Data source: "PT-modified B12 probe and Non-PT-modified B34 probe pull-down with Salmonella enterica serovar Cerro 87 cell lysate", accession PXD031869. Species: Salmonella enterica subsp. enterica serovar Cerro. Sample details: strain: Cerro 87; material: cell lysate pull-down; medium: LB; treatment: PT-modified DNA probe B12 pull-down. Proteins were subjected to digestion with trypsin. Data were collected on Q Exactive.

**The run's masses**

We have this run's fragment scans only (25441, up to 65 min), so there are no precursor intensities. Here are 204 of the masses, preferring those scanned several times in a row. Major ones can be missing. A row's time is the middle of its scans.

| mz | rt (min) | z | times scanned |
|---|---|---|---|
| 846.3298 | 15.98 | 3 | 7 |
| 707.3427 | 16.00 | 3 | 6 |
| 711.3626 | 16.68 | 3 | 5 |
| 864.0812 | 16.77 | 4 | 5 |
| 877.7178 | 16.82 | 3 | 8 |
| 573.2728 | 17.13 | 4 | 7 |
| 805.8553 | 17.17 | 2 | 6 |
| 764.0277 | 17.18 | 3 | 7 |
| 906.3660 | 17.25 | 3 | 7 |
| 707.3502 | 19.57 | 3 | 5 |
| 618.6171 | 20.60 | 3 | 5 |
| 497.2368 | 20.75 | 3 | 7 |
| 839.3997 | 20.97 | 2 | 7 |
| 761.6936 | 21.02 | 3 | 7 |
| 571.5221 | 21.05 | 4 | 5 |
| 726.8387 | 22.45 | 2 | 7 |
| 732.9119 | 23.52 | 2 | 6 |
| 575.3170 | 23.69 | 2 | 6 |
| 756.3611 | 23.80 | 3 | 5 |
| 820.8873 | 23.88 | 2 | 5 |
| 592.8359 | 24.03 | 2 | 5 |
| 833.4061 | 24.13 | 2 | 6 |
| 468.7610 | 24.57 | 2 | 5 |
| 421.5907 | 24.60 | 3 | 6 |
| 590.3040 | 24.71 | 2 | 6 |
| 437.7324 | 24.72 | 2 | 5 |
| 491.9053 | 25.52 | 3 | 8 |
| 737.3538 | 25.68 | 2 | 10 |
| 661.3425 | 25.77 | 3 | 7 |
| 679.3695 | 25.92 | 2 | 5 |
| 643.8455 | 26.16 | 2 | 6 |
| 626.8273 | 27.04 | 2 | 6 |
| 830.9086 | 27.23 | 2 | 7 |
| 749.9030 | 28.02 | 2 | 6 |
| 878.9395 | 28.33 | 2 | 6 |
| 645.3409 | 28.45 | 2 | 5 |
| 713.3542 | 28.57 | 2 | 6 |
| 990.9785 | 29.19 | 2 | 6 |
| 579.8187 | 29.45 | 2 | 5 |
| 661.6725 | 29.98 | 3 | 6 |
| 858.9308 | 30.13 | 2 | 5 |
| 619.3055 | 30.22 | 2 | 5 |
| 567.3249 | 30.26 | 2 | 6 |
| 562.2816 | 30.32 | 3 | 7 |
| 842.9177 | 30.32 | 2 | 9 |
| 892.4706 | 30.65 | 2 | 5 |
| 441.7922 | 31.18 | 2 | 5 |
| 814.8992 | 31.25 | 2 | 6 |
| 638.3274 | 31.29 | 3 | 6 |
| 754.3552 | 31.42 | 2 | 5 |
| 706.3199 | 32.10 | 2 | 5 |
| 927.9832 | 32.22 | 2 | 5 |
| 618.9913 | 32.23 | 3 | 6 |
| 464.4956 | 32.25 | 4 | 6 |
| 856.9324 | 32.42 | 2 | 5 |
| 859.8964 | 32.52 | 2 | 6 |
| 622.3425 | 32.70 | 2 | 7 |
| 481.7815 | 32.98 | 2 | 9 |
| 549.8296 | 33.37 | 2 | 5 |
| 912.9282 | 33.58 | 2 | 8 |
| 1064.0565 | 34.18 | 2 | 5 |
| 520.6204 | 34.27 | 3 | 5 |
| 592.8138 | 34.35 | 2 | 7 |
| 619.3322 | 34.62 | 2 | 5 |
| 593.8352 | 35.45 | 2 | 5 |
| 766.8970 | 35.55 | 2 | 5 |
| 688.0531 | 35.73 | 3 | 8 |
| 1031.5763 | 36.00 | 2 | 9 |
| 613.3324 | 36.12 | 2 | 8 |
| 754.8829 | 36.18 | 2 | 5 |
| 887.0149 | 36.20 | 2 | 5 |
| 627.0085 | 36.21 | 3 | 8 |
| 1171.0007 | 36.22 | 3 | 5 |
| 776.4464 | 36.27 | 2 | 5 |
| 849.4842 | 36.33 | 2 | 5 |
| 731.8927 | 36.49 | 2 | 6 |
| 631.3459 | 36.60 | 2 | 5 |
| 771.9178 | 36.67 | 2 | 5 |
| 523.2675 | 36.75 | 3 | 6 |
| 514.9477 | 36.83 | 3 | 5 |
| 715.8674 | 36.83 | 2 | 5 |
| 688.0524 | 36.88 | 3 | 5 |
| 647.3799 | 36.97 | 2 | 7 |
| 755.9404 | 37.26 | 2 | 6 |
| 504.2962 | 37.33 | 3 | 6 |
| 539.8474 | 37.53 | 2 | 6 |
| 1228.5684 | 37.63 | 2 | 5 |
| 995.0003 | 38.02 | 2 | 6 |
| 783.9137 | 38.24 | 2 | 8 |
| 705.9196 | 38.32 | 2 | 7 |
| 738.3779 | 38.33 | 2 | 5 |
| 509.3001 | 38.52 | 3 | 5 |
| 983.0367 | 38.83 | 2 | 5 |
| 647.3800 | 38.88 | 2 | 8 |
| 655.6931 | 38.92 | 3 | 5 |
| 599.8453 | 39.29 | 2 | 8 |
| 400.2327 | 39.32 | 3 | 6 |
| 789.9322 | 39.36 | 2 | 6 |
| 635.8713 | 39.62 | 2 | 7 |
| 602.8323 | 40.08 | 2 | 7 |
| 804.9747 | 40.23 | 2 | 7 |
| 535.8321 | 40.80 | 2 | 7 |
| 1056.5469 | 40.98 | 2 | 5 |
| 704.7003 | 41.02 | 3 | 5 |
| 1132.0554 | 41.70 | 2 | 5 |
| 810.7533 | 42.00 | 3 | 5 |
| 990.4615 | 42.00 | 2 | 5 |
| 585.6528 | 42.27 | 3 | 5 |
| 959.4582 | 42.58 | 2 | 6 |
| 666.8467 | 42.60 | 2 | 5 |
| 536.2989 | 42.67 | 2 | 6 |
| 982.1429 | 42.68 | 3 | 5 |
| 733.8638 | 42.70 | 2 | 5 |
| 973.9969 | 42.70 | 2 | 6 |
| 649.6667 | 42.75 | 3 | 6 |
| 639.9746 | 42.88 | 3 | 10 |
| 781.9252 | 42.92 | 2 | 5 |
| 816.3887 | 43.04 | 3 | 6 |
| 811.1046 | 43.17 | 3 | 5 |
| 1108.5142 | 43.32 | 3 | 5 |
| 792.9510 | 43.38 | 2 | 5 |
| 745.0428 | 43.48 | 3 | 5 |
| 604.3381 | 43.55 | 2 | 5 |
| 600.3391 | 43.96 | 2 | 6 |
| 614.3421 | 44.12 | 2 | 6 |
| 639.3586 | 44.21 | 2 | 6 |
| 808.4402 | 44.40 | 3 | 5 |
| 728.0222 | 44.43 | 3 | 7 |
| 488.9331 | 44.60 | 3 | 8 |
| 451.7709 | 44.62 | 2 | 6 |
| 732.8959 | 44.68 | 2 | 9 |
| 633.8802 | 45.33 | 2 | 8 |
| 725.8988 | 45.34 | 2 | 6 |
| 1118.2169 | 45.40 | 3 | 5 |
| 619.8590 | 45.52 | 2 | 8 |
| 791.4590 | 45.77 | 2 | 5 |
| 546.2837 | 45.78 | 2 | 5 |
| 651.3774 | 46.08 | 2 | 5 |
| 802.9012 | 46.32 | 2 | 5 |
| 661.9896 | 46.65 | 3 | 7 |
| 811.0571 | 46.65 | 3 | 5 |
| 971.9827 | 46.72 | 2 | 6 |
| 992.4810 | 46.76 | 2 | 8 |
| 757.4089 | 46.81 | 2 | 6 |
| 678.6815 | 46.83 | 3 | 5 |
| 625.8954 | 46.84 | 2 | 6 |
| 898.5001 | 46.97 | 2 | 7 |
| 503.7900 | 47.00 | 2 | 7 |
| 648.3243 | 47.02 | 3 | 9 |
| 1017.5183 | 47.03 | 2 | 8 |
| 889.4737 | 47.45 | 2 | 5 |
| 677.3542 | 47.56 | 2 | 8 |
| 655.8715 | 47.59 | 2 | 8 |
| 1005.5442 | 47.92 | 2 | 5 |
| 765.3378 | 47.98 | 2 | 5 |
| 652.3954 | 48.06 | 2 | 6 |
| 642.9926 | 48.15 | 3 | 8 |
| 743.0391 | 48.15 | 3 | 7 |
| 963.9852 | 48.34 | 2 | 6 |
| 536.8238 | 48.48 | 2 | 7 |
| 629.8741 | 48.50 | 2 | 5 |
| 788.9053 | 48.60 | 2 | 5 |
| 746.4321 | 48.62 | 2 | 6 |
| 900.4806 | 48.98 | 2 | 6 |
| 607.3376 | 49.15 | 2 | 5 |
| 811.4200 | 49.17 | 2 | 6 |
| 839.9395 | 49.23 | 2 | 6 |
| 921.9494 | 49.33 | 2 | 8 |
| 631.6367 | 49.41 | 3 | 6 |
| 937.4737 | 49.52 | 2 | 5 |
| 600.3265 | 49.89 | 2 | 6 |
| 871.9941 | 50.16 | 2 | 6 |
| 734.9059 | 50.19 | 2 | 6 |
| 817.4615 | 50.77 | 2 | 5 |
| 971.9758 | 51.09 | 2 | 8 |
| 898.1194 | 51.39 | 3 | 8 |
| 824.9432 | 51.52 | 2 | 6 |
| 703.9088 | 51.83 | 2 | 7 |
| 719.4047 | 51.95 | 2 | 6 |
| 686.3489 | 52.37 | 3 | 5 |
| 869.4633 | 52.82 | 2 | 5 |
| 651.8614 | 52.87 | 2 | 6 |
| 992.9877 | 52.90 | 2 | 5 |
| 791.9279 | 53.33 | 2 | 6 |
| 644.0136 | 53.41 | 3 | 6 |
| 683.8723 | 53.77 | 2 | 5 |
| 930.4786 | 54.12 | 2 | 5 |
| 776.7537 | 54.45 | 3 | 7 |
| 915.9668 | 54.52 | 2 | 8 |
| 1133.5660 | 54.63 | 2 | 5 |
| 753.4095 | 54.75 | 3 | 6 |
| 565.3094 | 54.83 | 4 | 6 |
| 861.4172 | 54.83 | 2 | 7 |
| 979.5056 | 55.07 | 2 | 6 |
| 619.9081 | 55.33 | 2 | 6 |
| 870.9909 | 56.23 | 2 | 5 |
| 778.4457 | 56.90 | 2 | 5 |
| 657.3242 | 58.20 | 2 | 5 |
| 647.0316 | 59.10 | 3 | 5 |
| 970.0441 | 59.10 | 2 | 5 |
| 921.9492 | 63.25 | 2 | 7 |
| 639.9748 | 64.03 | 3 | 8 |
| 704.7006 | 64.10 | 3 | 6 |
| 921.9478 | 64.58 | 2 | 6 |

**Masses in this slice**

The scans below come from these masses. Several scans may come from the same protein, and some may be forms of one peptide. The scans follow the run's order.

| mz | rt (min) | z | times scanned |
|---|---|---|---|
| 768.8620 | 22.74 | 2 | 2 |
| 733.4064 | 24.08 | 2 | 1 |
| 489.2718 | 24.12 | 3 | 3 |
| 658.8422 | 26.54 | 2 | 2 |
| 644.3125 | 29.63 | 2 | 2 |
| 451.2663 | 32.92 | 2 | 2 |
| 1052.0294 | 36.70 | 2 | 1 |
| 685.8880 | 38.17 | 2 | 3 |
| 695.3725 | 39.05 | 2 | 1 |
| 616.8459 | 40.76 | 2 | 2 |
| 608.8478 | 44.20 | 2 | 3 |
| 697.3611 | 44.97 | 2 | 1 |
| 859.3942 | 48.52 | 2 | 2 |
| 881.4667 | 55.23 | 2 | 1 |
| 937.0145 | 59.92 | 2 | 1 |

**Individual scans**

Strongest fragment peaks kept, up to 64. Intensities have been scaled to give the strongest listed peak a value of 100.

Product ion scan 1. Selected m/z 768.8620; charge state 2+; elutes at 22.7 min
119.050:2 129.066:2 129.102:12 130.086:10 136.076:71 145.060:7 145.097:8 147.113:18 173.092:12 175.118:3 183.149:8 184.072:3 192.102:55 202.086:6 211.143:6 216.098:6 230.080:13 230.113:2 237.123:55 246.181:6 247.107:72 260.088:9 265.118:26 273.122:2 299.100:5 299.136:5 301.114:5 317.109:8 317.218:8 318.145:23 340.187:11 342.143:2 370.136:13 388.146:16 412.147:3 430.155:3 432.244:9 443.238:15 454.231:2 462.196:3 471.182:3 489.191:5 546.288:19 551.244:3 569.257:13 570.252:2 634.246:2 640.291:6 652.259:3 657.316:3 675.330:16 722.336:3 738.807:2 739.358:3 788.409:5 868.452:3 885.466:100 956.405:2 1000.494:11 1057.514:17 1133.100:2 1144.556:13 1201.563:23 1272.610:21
Labelled peaks: 147.11 -> y1, 246.18 -> y2, 317.22 -> y3, 432.24 -> y4, 546.29 -> y5, 675.33 -> y6, 788.41 -> y7, 885.47 -> y8, 443.24 -> y8(2+), 1000.49 -> y9, 1057.51 -> y10, 1144.56 -> y11, 1201.56 -> y12, 1272.61 -> y13, 265.12 -> b2, 652.26 -> b7, 129.10 -> y1-H2O, 130.09 -> y1-NH3, 657.32 -> y6-H2O, 247.11 -> b2-H2O, 318.15 -> b3-H2O, 462.20 -> b5-H2O, 634.25 -> b7-H2O, 237.12 -> a2, 129.07 -> internal-AG, 145.06 -> internal-GS, 145.10 -> internal-TA-CO, 173.09 -> internal-TA, 183.15 -> internal-PL-CO, 211.14 -> internal-PL, 216.10 -> internal-AGS, 230.11 -> internal-TAG, 260.09 -> internal-SGD, 273.12 -> internal-AGSG, 301.11 -> internal-NDA, 317.11 -> internal-GSGD, 340.19 -> internal-PLE, 430.16 -> internal-ENDA, 454.23 -> internal-PLEN, 569.26 -> internal-PLEND, 640.29 -> internal-PLENDA, 136.08 -> imm. Y
Peptide candidates:
#1 YTAGSGDPLENDAVK | 99%
From: a variant or close relative of Phosphoglucosamine mutase (glmM, Q7CPP9)

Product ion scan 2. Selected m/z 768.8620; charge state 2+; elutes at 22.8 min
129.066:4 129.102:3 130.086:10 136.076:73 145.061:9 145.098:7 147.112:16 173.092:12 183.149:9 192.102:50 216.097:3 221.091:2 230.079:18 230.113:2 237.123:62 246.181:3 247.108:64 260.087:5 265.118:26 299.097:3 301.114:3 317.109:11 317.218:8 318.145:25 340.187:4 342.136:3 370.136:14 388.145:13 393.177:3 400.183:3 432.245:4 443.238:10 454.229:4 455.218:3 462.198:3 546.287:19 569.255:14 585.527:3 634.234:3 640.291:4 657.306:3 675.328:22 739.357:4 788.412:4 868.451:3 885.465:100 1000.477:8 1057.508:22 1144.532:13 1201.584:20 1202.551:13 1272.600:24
Same precursor as scan 1 and at about the same time. Recurring here: that scan's y7, y8, y8(2+), y9, y10, y11, y12 and y13.
Labelled peaks: 147.11 -> y1, 246.18 -> y2, 317.22 -> y3, 432.25 -> y4, 546.29 -> y5, 675.33 -> y6, 788.41 -> y7, 885.47 -> y8, 443.24 -> y8(2+), 1000.48 -> y9, 1057.51 -> y10, 1144.53 -> y11, 1201.58 -> y12, 1272.60 -> y13, 265.12 -> b2, 393.18 -> b4, 129.10 -> y1-H2O, 130.09 -> y1-NH3, 868.45 -> y8-NH3, 247.11 -> b2-H2O, 318.15 -> b3-H2O, 462.20 -> b5-H2O, 237.12 -> a2, 129.07 -> internal-AG, 145.06 -> internal-GS, 145.10 -> internal-TA-CO, 173.09 -> internal-TA, 216.10 -> internal-AGS, 230.11 -> internal-TAG, 260.09 -> internal-SGD, 301.11 -> internal-NDA, 317.11 -> internal-GSGD, 340.19 -> internal-PLE, 400.18 -> internal-NDAV, 454.23 -> internal-PLEN, 569.26 -> internal-PLEND, 640.29 -> internal-PLENDA, 136.08 -> imm. Y
Peptide candidates:
#1 YTAGSGDPLENDAVK | 99%
From: a variant or close relative of Phosphoglucosamine mutase (glmM, Q7CPP9)

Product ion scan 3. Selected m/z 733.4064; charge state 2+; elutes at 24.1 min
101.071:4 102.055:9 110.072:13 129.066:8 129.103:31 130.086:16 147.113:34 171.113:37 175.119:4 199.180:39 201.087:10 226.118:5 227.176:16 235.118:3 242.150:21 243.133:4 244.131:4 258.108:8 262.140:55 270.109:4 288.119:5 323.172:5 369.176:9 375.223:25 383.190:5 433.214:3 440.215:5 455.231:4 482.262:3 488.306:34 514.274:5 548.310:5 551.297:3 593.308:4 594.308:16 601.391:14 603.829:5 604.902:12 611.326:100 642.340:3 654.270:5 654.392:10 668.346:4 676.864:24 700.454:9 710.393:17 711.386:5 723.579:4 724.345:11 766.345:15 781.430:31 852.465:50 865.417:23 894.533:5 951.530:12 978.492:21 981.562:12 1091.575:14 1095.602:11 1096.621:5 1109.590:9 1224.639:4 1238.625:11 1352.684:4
Labelled peaks: 147.11 -> y1, 262.14 -> y2, 375.22 -> y3, 488.31 -> y4, 601.39 -> y5, 700.45 -> y6, 894.53 -> y8, 981.56 -> y9, 1095.60 -> y10, 548.31 -> y10(2+), 1224.64 -> y11, 676.86 -> y13(2+), 171.11 -> b2, 242.15 -> b3, 766.35 -> b8, 865.42 -> b9, 433.21 -> b9(2+), 978.49 -> b10, 1091.58 -> b11, 129.10 -> y1-H2O, 130.09 -> y1-NH3, 244.13 -> y2-H2O, 603.83 -> y11-H2O(2+), 668.35 -> y13-NH3(2+), 101.07 -> internal-GA-CO, 129.07 -> internal-GA, 201.09 -> internal-AE, 258.11 -> internal-GAE, 102.06 -> imm. E, 110.07 -> imm. H
Peptide candidates:
#1 IGAENSGHVILLDK | 99%
From: Phosphoglucosamine mutase (glmM, Q7CPP9)
Probable co-eluting peptide: LIEGTVAAVPPQGGR/2 at m/z 732.91, with 175.12 -> y1, 227.18 -> b2, 514.27 -> y5, 611.33 -> y6, 710.39 -> y7, 781.43 -> y8, 852.47 -> y9, 951.53 -> y10

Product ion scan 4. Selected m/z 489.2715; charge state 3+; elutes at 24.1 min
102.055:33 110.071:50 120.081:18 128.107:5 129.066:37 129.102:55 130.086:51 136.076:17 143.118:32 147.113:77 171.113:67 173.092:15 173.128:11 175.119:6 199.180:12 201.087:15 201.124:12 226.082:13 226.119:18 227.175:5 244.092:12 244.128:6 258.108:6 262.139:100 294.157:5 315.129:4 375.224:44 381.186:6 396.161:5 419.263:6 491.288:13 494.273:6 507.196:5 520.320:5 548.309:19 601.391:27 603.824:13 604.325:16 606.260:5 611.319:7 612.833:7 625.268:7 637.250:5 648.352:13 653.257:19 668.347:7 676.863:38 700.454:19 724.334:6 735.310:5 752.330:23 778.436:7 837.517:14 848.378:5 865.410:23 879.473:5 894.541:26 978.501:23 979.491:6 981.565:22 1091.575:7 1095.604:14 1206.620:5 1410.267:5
The same neutral mass as scan 3, at another charge and at about the same time. The peaks in common include scan 3's y3, y5, y6, y8, y9, y10, y10(2+) and y13(2+).
Labelled peaks: 147.11 -> y1, 262.14 -> y2, 375.22 -> y3, 601.39 -> y5, 700.45 -> y6, 837.52 -> y7, 419.26 -> y7(2+), 894.54 -> y8, 981.57 -> y9, 491.29 -> y9(2+), 1095.60 -> y10, 548.31 -> y10(2+), 612.83 -> y11(2+), 648.35 -> y12(2+), 676.86 -> y13(2+), 171.11 -> b2, 865.41 -> b9, 978.50 -> b10, 1091.58 -> b11, 129.10 -> y1-H2O, 130.09 -> y1-NH3, 244.13 -> y2-H2O, 603.82 -> y11-H2O(2+), 604.33 -> y11-NH3(2+), 668.35 -> y13-NH3(2+), 848.38 -> b9-NH3, 143.12 -> a2, 129.07 -> internal-GA, 173.09 -> internal-AE-CO, 199.18 -> internal-IL-CO, 201.09 -> internal-AE, 226.08 -> internal-EN-H2O, 227.18 -> internal-IL, 244.09 -> internal-EN, 258.11 -> internal-GAE, 294.16 -> internal-GHV, 315.13 -> internal-AEN, 381.19 -> internal-SGHV, 396.16 -> internal-NSGH, 102.06 -> imm. E, 110.07 -> imm. H
Peptide candidates:
#1 IGAENSGHVILLDK | 99%
From: Phosphoglucosamine mutase (glmM, Q7CPP9)

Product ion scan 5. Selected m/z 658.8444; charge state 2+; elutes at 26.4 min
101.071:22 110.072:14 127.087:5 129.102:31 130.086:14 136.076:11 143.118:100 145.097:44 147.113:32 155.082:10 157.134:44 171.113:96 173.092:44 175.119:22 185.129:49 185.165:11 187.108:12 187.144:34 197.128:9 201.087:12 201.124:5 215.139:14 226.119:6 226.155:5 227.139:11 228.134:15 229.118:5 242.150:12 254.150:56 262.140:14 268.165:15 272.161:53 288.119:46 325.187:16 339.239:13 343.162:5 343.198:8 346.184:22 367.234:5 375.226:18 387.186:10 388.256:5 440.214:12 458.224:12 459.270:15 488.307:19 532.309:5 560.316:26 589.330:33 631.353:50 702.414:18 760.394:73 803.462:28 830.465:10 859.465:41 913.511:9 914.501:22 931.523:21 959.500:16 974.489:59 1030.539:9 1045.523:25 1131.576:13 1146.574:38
Labelled peaks: 175.12 -> y1, 346.18 -> y3, 459.27 -> y4, 560.32 -> y5, 631.35 -> y6, 760.39 -> y7, 859.47 -> y8, 974.49 -> y9, 1045.52 -> y10, 1146.57 -> y11, 171.11 -> b2, 272.16 -> b3, 343.20 -> b4, 458.22 -> b5, 254.15 -> b3-H2O, 325.19 -> b4-H2O, 440.21 -> b5-H2O, 143.12 -> a2, 145.10 -> internal-TA-CO, 155.08 -> internal-TA-H2O, 173.09 -> internal-TA, 187.14 -> internal-TL-CO, 197.13 -> internal-TL-H2O, 201.09 -> internal-EA, 201.12 -> internal-VT, 215.14 -> internal-TL, 229.12 -> internal-VE, 288.12 -> internal-TAD, 387.19 -> internal-VTAD
Peptide candidates:
#1 AVTADVEATLGNR | 99%
From: Phosphoglucosamine mutase (glmM, Q7CPP9)

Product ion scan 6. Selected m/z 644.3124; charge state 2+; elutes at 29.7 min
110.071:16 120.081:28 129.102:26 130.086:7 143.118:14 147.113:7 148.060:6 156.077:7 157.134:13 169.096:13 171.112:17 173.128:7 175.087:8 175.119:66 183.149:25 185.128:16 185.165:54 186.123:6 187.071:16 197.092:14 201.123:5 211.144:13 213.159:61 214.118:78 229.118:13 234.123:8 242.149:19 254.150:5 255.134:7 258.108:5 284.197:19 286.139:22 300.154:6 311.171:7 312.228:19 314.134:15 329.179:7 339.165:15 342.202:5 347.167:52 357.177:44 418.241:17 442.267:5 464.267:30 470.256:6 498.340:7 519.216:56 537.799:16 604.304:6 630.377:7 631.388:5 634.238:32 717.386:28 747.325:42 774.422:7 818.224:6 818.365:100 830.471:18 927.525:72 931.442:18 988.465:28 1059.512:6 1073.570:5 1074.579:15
Labelled peaks: 175.12 -> y1, 347.17 -> y3, 519.22 -> y5, 634.24 -> y6, 747.33 -> y7, 818.37 -> y8, 931.44 -> y9, 988.47 -> y10, 187.07 -> b2, 300.15 -> b3, 357.18 -> b4, 470.26 -> b5, 339.17 -> b4-H2O, 329.18 -> a4, 442.27 -> a5, 242.15 -> internal-GIA, 284.20 -> internal-LGI, 286.14 -> internal-DLG
Peptide candidates:
#1 ADLGIALDGDGDR | 99%
From: Phosphoglucosamine mutase (glmM, Q7CPP9)

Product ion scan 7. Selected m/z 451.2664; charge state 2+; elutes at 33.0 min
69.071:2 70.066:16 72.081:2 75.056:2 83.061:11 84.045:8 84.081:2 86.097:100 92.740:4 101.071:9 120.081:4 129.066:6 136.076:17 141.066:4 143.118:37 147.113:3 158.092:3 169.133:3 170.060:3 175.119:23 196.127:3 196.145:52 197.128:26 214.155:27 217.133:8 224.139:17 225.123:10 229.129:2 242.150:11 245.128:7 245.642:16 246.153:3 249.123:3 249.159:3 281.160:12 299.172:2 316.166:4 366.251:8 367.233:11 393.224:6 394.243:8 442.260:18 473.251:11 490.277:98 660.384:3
Labelled peaks: 175.12 -> y1, 246.15 -> y2, 393.22 -> y3, 490.28 -> y4, 245.64 -> y4(2+), 660.38 -> y6, 242.15 -> b2, 299.17 -> b3, 158.09 -> y1-NH3, 229.13 -> y2-NH3, 473.25 -> y4-NH3, 224.14 -> b2-H2O, 225.12 -> b2-NH3, 281.16 -> b3-H2O, 394.24 -> b4-H2O, 101.07 -> a1, 214.16 -> a2, 442.26 -> prec-H2O(2+), 217.13 -> internal-PF-CO, 245.13 -> internal-PF, 316.17 -> internal-PFA, 70.07 -> imm. P, 84.05 -> imm. Q-NH3, 86.10 -> imm. L/I, 120.08 -> imm. F
Peptide candidates:
#1 QLGIPFAR | 99%
From: Phosphoglucosamine mutase (glmM, Q7CPP9)

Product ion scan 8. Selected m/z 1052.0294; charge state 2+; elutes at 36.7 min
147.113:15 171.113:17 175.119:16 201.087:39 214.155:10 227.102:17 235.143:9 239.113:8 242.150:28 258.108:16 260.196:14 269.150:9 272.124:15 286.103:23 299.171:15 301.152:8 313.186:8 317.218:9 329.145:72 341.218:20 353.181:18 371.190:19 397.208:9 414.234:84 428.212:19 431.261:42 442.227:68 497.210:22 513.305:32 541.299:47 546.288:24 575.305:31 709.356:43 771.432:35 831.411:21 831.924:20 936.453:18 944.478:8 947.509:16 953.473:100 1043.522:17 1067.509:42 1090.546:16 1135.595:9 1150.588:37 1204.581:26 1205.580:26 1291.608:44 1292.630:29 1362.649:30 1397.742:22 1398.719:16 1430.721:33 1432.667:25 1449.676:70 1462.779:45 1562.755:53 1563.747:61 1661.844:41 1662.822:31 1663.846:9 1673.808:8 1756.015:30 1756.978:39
Labelled peaks: 147.11 -> y1, 260.20 -> y2, 317.22 -> y3, 431.26 -> y4, 546.29 -> y5, 709.36 -> y6, 953.47 -> y8, 1067.51 -> y9, 1204.58 -> y10, 1291.61 -> y11, 1362.65 -> y12, 1449.68 -> y13, 1562.76 -> y14, 1661.84 -> y15, 831.41 -> y15(2+), 201.09 -> b2, 272.12 -> b3, 329.15 -> b4, 442.23 -> b5, 541.30 -> b6, 1150.59 -> b12, 414.23 -> y4-NH3, 936.45 -> y8-NH3, 1432.67 -> y13-NH3, 301.15 -> a4, 513.31 -> a6, 1043.52 -> prec-NH3(2+), 171.11 -> internal-GI, 242.15 -> internal-AGI, 258.11 -> internal-EAG, 341.22 -> internal-AGIV, 371.19 -> internal-EAGI, 1205.58 -> y10 isotope, 1563.75 -> y14 isotope
Peptide candidates:
#1 AEAGIVISASHNPFYDNGIK | 99%
From: Phosphoglucosamine mutase (glmM, Q7CPP9)

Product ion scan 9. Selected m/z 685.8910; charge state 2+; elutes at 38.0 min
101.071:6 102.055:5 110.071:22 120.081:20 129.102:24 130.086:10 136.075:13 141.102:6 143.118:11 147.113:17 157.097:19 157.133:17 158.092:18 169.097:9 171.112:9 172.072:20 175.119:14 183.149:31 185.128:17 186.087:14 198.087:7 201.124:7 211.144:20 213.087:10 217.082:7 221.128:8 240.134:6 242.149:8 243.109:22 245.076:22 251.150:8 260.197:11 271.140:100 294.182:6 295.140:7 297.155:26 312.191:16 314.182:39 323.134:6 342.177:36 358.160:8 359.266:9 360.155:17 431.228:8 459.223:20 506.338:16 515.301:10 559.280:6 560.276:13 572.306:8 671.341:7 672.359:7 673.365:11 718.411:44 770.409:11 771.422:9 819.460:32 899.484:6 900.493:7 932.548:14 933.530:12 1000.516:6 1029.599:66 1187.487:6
Labelled peaks: 147.11 -> y1, 260.20 -> y2, 359.27 -> y3, 506.34 -> y4, 718.41 -> y6, 819.46 -> y7, 932.55 -> y8, 1029.60 -> y9, 515.30 -> y9(2+), 157.10 -> b2, 271.14 -> b3, 342.18 -> b4, 130.09 -> y1-NH3, 129.10 -> a2, 314.18 -> a4, 141.10 -> internal-AP-CO, 158.09 -> internal-NA-CO, 169.10 -> internal-AP, 172.07 -> internal-GN, 183.15 -> internal-PI-CO, 186.09 -> internal-NA, 211.14 -> internal-PI, 213.09 -> internal-PD, 243.11 -> internal-GNA, 294.18 -> internal-PIT-H2O, 312.19 -> internal-PIT, 360.16 -> internal-PDF, 459.22 -> internal-PDFV, 572.31 -> internal-PDFVL, 671.34 -> internal-PITPDF, 120.08 -> imm. F
Peptide candidates:
#1 VGNAPITPDFVLK | 90%
From: Phosphoglucosamine mutase (glmM, Q7CPP9)

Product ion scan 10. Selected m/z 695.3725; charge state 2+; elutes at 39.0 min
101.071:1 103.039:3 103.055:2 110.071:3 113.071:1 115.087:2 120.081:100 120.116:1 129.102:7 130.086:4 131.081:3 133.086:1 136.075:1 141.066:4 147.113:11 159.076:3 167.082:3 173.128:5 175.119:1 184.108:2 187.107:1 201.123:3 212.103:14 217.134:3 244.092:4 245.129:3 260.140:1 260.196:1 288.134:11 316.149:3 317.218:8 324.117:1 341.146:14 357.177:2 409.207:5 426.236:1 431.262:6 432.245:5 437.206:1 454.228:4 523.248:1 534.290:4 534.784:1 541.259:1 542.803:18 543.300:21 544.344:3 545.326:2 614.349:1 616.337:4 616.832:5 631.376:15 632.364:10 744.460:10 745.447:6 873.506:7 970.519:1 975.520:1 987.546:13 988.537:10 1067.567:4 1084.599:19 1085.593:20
Labelled peaks: 147.11 -> y1, 260.20 -> y2, 317.22 -> y3, 431.26 -> y4, 544.34 -> y5, 631.38 -> y6, 744.46 -> y7, 873.51 -> y8, 987.55 -> y9, 1084.60 -> y10, 542.80 -> y10(2+), 616.34 -> y11(2+), 159.08 -> b2, 129.10 -> y1-H2O, 130.09 -> y1-NH3, 614.35 -> y6-NH3, 970.52 -> y9-NH3, 1067.57 -> y10-NH3, 534.29 -> y10-NH3(2+), 141.07 -> b2-H2O, 288.13 -> b3-H2O, 131.08 -> a2, 173.13 -> internal-LS-CO, 184.11 -> internal-PN-CO, 201.12 -> internal-LS, 212.10 -> internal-PN, 217.13 -> internal-FP-CO, 244.09 -> internal-NE, 245.13 -> internal-FP, 341.15 -> internal-PNE, 357.18 -> internal-NEL, 454.23 -> internal-PNEL, 541.26 -> internal-PNELS, 120.08 -> imm. F, 543.30 -> y10(2+) isotope, 1085.59 -> y10 isotope
Peptide candidates:
#1 GTFPNELSLNGLK | 99%
From: Phosphoglucosamine mutase (glmM, Q7CPP9)

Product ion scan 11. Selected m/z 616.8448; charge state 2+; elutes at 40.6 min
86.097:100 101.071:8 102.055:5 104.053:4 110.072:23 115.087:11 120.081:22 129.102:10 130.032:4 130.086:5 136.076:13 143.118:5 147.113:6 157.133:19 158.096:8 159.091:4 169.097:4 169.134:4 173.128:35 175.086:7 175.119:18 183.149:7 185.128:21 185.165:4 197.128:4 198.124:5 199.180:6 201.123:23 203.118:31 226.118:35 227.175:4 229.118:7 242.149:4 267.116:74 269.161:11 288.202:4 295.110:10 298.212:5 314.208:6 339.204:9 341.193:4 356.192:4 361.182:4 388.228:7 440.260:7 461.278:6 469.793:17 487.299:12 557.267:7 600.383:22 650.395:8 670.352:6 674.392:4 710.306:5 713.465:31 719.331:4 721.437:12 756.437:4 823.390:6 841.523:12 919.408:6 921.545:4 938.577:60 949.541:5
Labelled peaks: 175.12 -> y1, 388.23 -> y3, 487.30 -> y4, 600.38 -> y5, 713.47 -> y6, 841.52 -> y7, 938.58 -> y8, 469.79 -> y8(2+), 295.11 -> b2, 921.55 -> y8-NH3, 461.28 -> y8-NH3(2+), 267.12 -> a2, 198.12 -> internal-PQ-CO, 199.18 -> internal-IL-CO, 226.12 -> internal-PQ, 227.18 -> internal-IL, 242.15 -> internal-QI, 339.20 -> internal-PQI, 86.10 -> imm. L/I, 101.07 -> imm. Q, 104.05 -> imm. M, 120.08 -> imm. F
Peptide candidates:
#1 M(ox)FPQILVNVR | 99%
From: Phosphoglucosamine mutase (glmM, Q7CPP9)
Probable co-eluting peptide: SILAEYAESHL/2 at m/z 616.81, with 201.12 -> b2, 269.16 -> y2, 314.21 -> b3, 356.19 -> y3, 719.33 -> y6, 919.41 -> y8

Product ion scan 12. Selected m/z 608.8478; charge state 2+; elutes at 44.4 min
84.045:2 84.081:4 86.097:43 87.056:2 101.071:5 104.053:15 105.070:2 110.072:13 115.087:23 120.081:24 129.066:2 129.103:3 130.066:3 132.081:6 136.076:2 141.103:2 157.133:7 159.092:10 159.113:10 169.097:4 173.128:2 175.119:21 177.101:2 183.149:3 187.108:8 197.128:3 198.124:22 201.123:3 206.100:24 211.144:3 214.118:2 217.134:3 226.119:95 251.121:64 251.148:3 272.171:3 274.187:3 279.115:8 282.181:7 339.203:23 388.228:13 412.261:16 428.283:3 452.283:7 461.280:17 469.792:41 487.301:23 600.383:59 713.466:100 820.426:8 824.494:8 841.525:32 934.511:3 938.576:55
Against scan 11, this peptide measures about 15.99 Da lighter. The peaks in common include that scan's y1, y3, y4, y5, y6, y7, y8 and y8(2+). Moved by the same mass: scan 11's b2 to 279.12.
Labelled peaks: 175.12 -> y1, 274.19 -> y2, 388.23 -> y3, 487.30 -> y4, 600.38 -> y5, 713.47 -> y6, 841.53 -> y7, 938.58 -> y8, 469.79 -> y8(2+), 279.12 -> b2, 824.49 -> y7-NH3, 461.28 -> y8-NH3(2+), 251.12 -> a2, 198.12 -> internal-PQ-CO, 214.12 -> internal-VN, 226.12 -> internal-PQ, 339.20 -> internal-PQI, 452.28 -> internal-PQIL, 84.05 -> imm. Q-NH3, 86.10 -> imm. L/I, 87.06 -> imm. N, 101.07 -> imm. Q, 104.05 -> imm. M, 120.08 -> imm. F
Peptide candidates:
#1 MFPQILVNVR | 99%
From: Phosphoglucosamine mutase (glmM, Q7CPP9)

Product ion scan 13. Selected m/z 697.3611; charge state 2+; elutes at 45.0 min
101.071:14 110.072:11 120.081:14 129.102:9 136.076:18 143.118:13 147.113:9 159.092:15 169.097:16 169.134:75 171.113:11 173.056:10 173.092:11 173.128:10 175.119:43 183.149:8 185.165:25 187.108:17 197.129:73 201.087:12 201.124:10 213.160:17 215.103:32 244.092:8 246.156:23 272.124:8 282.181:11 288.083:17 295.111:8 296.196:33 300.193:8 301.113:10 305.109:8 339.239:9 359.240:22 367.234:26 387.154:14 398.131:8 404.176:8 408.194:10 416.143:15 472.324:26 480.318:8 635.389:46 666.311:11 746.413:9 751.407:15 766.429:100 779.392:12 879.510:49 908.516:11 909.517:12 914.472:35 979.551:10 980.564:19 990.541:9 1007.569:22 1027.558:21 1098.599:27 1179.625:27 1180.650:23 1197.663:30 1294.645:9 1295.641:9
Labelled peaks: 175.12 -> y1, 246.16 -> y2, 359.24 -> y3, 472.32 -> y4, 635.39 -> y5, 766.43 -> y6, 879.51 -> y7, 1007.57 -> y8, 1179.63 -> y10, 1294.65 -> y11, 215.10 -> b2, 272.12 -> b3, 387.15 -> b4, 990.54 -> y8-NH3, 187.11 -> a2, 288.08 -> internal-DGD, 301.11 -> internal-GDQ, 408.19 -> internal-IMY, 416.14 -> internal-DGDQ, 101.07 -> imm. Q, 136.08 -> imm. Y, 1295.64 -> y11 isotope
Peptide candidates:
#1 VDGDQIMYIIAR | 99%
From: Phosphoglucosamine mutase (glmM, Q7CPP9)

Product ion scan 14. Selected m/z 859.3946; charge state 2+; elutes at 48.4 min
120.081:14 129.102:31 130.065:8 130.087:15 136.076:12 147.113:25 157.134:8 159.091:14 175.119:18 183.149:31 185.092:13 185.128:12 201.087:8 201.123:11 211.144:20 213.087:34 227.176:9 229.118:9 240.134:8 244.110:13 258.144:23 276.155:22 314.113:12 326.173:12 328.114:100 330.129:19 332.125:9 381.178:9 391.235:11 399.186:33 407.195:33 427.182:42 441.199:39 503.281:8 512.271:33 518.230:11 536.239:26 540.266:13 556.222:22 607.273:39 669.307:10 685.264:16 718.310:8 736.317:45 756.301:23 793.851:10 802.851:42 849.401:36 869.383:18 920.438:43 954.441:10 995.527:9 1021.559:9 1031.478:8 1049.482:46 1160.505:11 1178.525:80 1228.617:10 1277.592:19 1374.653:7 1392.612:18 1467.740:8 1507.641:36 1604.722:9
Labelled peaks: 147.11 -> y1, 276.16 -> y2, 407.20 -> y3, 536.24 -> y4, 607.27 -> y5, 736.32 -> y6, 849.40 -> y7, 920.44 -> y8, 1049.48 -> y9, 1178.53 -> y10, 1277.59 -> y11, 1392.61 -> y12, 1507.64 -> y13, 802.85 -> y14(2+), 211.14 -> b2, 326.17 -> b3, 441.20 -> b4, 540.27 -> b5, 669.31 -> b6, 869.38 -> b8, 129.10 -> y1-H2O, 130.09 -> y1-NH3, 258.14 -> y2-H2O, 518.23 -> y4-H2O, 718.31 -> y6-H2O, 1031.48 -> y9-H2O, 1160.51 -> y10-H2O, 793.85 -> y14-H2O(2+), 183.15 -> a2, 512.27 -> a5, 157.13 -> internal-AI-CO, 185.09 -> internal-PD-CO, 185.13 -> internal-AI, 201.09 -> internal-EA, 201.12 -> internal-VE-CO, 213.09 -> internal-PD, 229.12 -> internal-VE, 328.11 -> internal-PDD, 330.13 -> internal-DDV, 332.13 -> internal-AEM, 427.18 -> internal-PDDV, 556.22 -> internal-PDDVE, 685.26 -> internal-PDDVEE
Peptide candidates:
#1 LPDDVEEAIEAEMEK | 99%
From: Phosphoglucosamine mutase (glmM, Q7CPP9)

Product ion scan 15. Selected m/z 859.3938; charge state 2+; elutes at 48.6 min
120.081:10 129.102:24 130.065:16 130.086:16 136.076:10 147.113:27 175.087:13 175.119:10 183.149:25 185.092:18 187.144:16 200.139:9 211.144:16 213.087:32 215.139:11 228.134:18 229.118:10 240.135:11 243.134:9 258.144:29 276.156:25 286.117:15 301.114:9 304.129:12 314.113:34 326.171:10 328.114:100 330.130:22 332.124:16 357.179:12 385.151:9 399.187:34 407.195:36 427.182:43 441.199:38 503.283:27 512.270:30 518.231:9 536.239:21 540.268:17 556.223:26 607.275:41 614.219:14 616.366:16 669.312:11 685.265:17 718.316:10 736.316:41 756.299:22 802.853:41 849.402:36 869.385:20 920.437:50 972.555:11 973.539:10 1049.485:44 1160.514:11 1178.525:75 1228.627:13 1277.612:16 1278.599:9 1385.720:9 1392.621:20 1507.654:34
Same precursor as scan 14 and at about the same time. Shared peaks include that scan's y6, y7, y8, y9, y10, y12, y13 and y14(2+).
Labelled peaks: 147.11 -> y1, 276.16 -> y2, 407.20 -> y3, 536.24 -> y4, 607.28 -> y5, 736.32 -> y6, 849.40 -> y7, 920.44 -> y8, 1049.49 -> y9, 1178.53 -> y10, 1392.62 -> y12, 1507.65 -> y13, 802.85 -> y14(2+), 211.14 -> b2, 326.17 -> b3, 441.20 -> b4, 540.27 -> b5, 669.31 -> b6, 869.39 -> b8, 129.10 -> y1-H2O, 130.09 -> y1-NH3, 258.14 -> y2-H2O, 518.23 -> y4-H2O, 718.32 -> y6-H2O, 1160.51 -> y10-H2O, 183.15 -> a2, 512.27 -> a5, 185.09 -> internal-PD-CO, 213.09 -> internal-PD, 215.14 -> internal-IE-CO, 229.12 -> internal-VE, 243.13 -> internal-IE, 328.11 -> internal-PDD, 330.13 -> internal-DDV, 427.18 -> internal-PDDV, 556.22 -> internal-PDDVE, 685.27 -> internal-PDDVEE
Peptide candidates:
#1 LPDDVEEAIEAEMEK | 99%
From: Phosphoglucosamine mutase (glmM, Q7CPP9)

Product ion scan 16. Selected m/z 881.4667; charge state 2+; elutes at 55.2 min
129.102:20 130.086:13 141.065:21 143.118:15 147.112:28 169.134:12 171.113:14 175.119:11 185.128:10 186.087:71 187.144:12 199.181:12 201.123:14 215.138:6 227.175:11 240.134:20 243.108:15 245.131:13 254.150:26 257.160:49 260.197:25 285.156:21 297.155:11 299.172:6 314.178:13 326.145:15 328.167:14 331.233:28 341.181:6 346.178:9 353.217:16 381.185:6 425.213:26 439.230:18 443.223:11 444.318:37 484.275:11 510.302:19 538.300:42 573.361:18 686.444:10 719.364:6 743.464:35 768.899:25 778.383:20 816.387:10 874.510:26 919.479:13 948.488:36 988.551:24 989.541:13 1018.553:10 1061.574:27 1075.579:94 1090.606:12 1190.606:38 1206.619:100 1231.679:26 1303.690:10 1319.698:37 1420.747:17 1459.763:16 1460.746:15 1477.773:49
Labelled peaks: 147.11 -> y1, 260.20 -> y2, 331.23 -> y3, 444.32 -> y4, 573.36 -> y5, 686.44 -> y6, 743.46 -> y7, 874.51 -> y8, 988.55 -> y9, 1075.58 -> y10, 538.30 -> y10(2+), 1206.62 -> y11, 1319.70 -> y12, 1420.75 -> y13, 1477.77 -> y14, 186.09 -> b3, 285.16 -> b4, 443.22 -> b6, 129.10 -> y1-H2O, 130.09 -> y1-NH3, 1459.76 -> y14-H2O, 1460.75 -> y14-NH3, 425.21 -> b6-H2O, 257.16 -> a4, 143.12 -> internal-AV-CO, 171.11 -> internal-AV, 185.13 -> internal-LA, 187.14 -> internal-TL-CO, 215.14 -> internal-TL, 245.13 -> internal-LM, 328.17 -> internal-TLM-H2O, 346.18 -> internal-TLM
Peptide candidates:
#1 GGAVGTLMSNMGLELALK | 99%
From: Phosphoglucosamine mutase (glmM, Q7CPP9)
Probable co-eluting peptide: EVTSLGLLGIAAFEGQR/2 at m/z 880.98, with 175.12 -> y1, 778.38 -> y7, 948.49 -> y9, 1061.57 -> y10, 1231.68 -> y12

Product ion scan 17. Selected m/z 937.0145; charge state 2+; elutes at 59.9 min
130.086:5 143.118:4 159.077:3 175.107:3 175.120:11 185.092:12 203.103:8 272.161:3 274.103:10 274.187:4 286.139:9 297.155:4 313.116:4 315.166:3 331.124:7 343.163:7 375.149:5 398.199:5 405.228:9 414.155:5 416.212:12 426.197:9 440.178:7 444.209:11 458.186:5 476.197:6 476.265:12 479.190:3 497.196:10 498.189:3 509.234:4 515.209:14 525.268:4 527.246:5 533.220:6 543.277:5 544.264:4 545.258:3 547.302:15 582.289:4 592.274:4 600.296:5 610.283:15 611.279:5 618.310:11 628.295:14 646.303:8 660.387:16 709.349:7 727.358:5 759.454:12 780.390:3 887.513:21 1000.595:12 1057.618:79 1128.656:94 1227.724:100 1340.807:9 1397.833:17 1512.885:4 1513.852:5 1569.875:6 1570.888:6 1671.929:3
Labelled peaks: 175.12 -> y1, 274.19 -> y2, 405.23 -> y3, 476.27 -> y4, 547.30 -> y5, 660.39 -> y6, 759.45 -> y7, 887.51 -> y8, 1000.60 -> y9, 1057.62 -> y10, 1128.66 -> y11, 1227.72 -> y12, 1340.81 -> y13, 1397.83 -> y14, 1569.88 -> y16, 203.10 -> b2, 476.20 -> b5, 533.22 -> b6, 646.30 -> b7, 185.09 -> b2-H2O, 286.14 -> b3-H2O, 343.16 -> b4-H2O, 458.19 -> b5-H2O, 515.21 -> b6-H2O, 628.30 -> b7-H2O, 727.36 -> b8-H2O, 175.11 -> a2, 618.31 -> a7, 159.08 -> internal-TG, 274.10 -> internal-TGD, 331.12 -> internal-TGDG, 375.15 -> internal-TTGD, 1570.89 -> y16 isotope
Peptide candidates:
#1 TTTGDGIVAGLQVLAAMVR | 99%
From: Phosphoglucosamine mutase (glmM, Q7CPP9)

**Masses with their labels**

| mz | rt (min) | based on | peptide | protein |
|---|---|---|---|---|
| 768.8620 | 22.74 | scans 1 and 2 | YTAGSGDPLENDAVK | a variant or close relative of glmM |
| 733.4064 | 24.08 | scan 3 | IGAENSGHVILLDK | glmM |
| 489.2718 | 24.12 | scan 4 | IGAENSGHVILLDK | glmM |
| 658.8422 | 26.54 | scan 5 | AVTADVEATLGNR | glmM |
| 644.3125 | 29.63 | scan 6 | ADLGIALDGDGDR | glmM |
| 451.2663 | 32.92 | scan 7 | QLGIPFAR | glmM |
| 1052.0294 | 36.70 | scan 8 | AEAGIVISASHNPFYDNGIK | glmM |
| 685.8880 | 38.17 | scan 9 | VGNAPITPDFVLK | glmM |
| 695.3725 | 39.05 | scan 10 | GTFPNELSLNGLK | glmM |
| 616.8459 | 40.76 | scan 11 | M(ox)FPQILVNVR | glmM |
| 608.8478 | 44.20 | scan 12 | MFPQILVNVR | glmM |
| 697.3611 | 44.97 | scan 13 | VDGDQIMYIIAR | glmM |
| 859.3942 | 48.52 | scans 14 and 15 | LPDDVEEAIEAEMEK | glmM |
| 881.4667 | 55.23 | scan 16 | GGAVGTLMSNMGLELALK | glmM |
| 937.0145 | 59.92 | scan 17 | TTTGDGIVAGLQVLAAMVR | glmM |

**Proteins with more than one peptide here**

- Scans 1, 2, 3, 4, 5, 6, 7, 8, 9, 10, 11, 12, 13, 14, 15, 16 and 17: 13 peptides of Phosphoglucosamine mutase (glmM, Q7CPP9) or of its close relatives.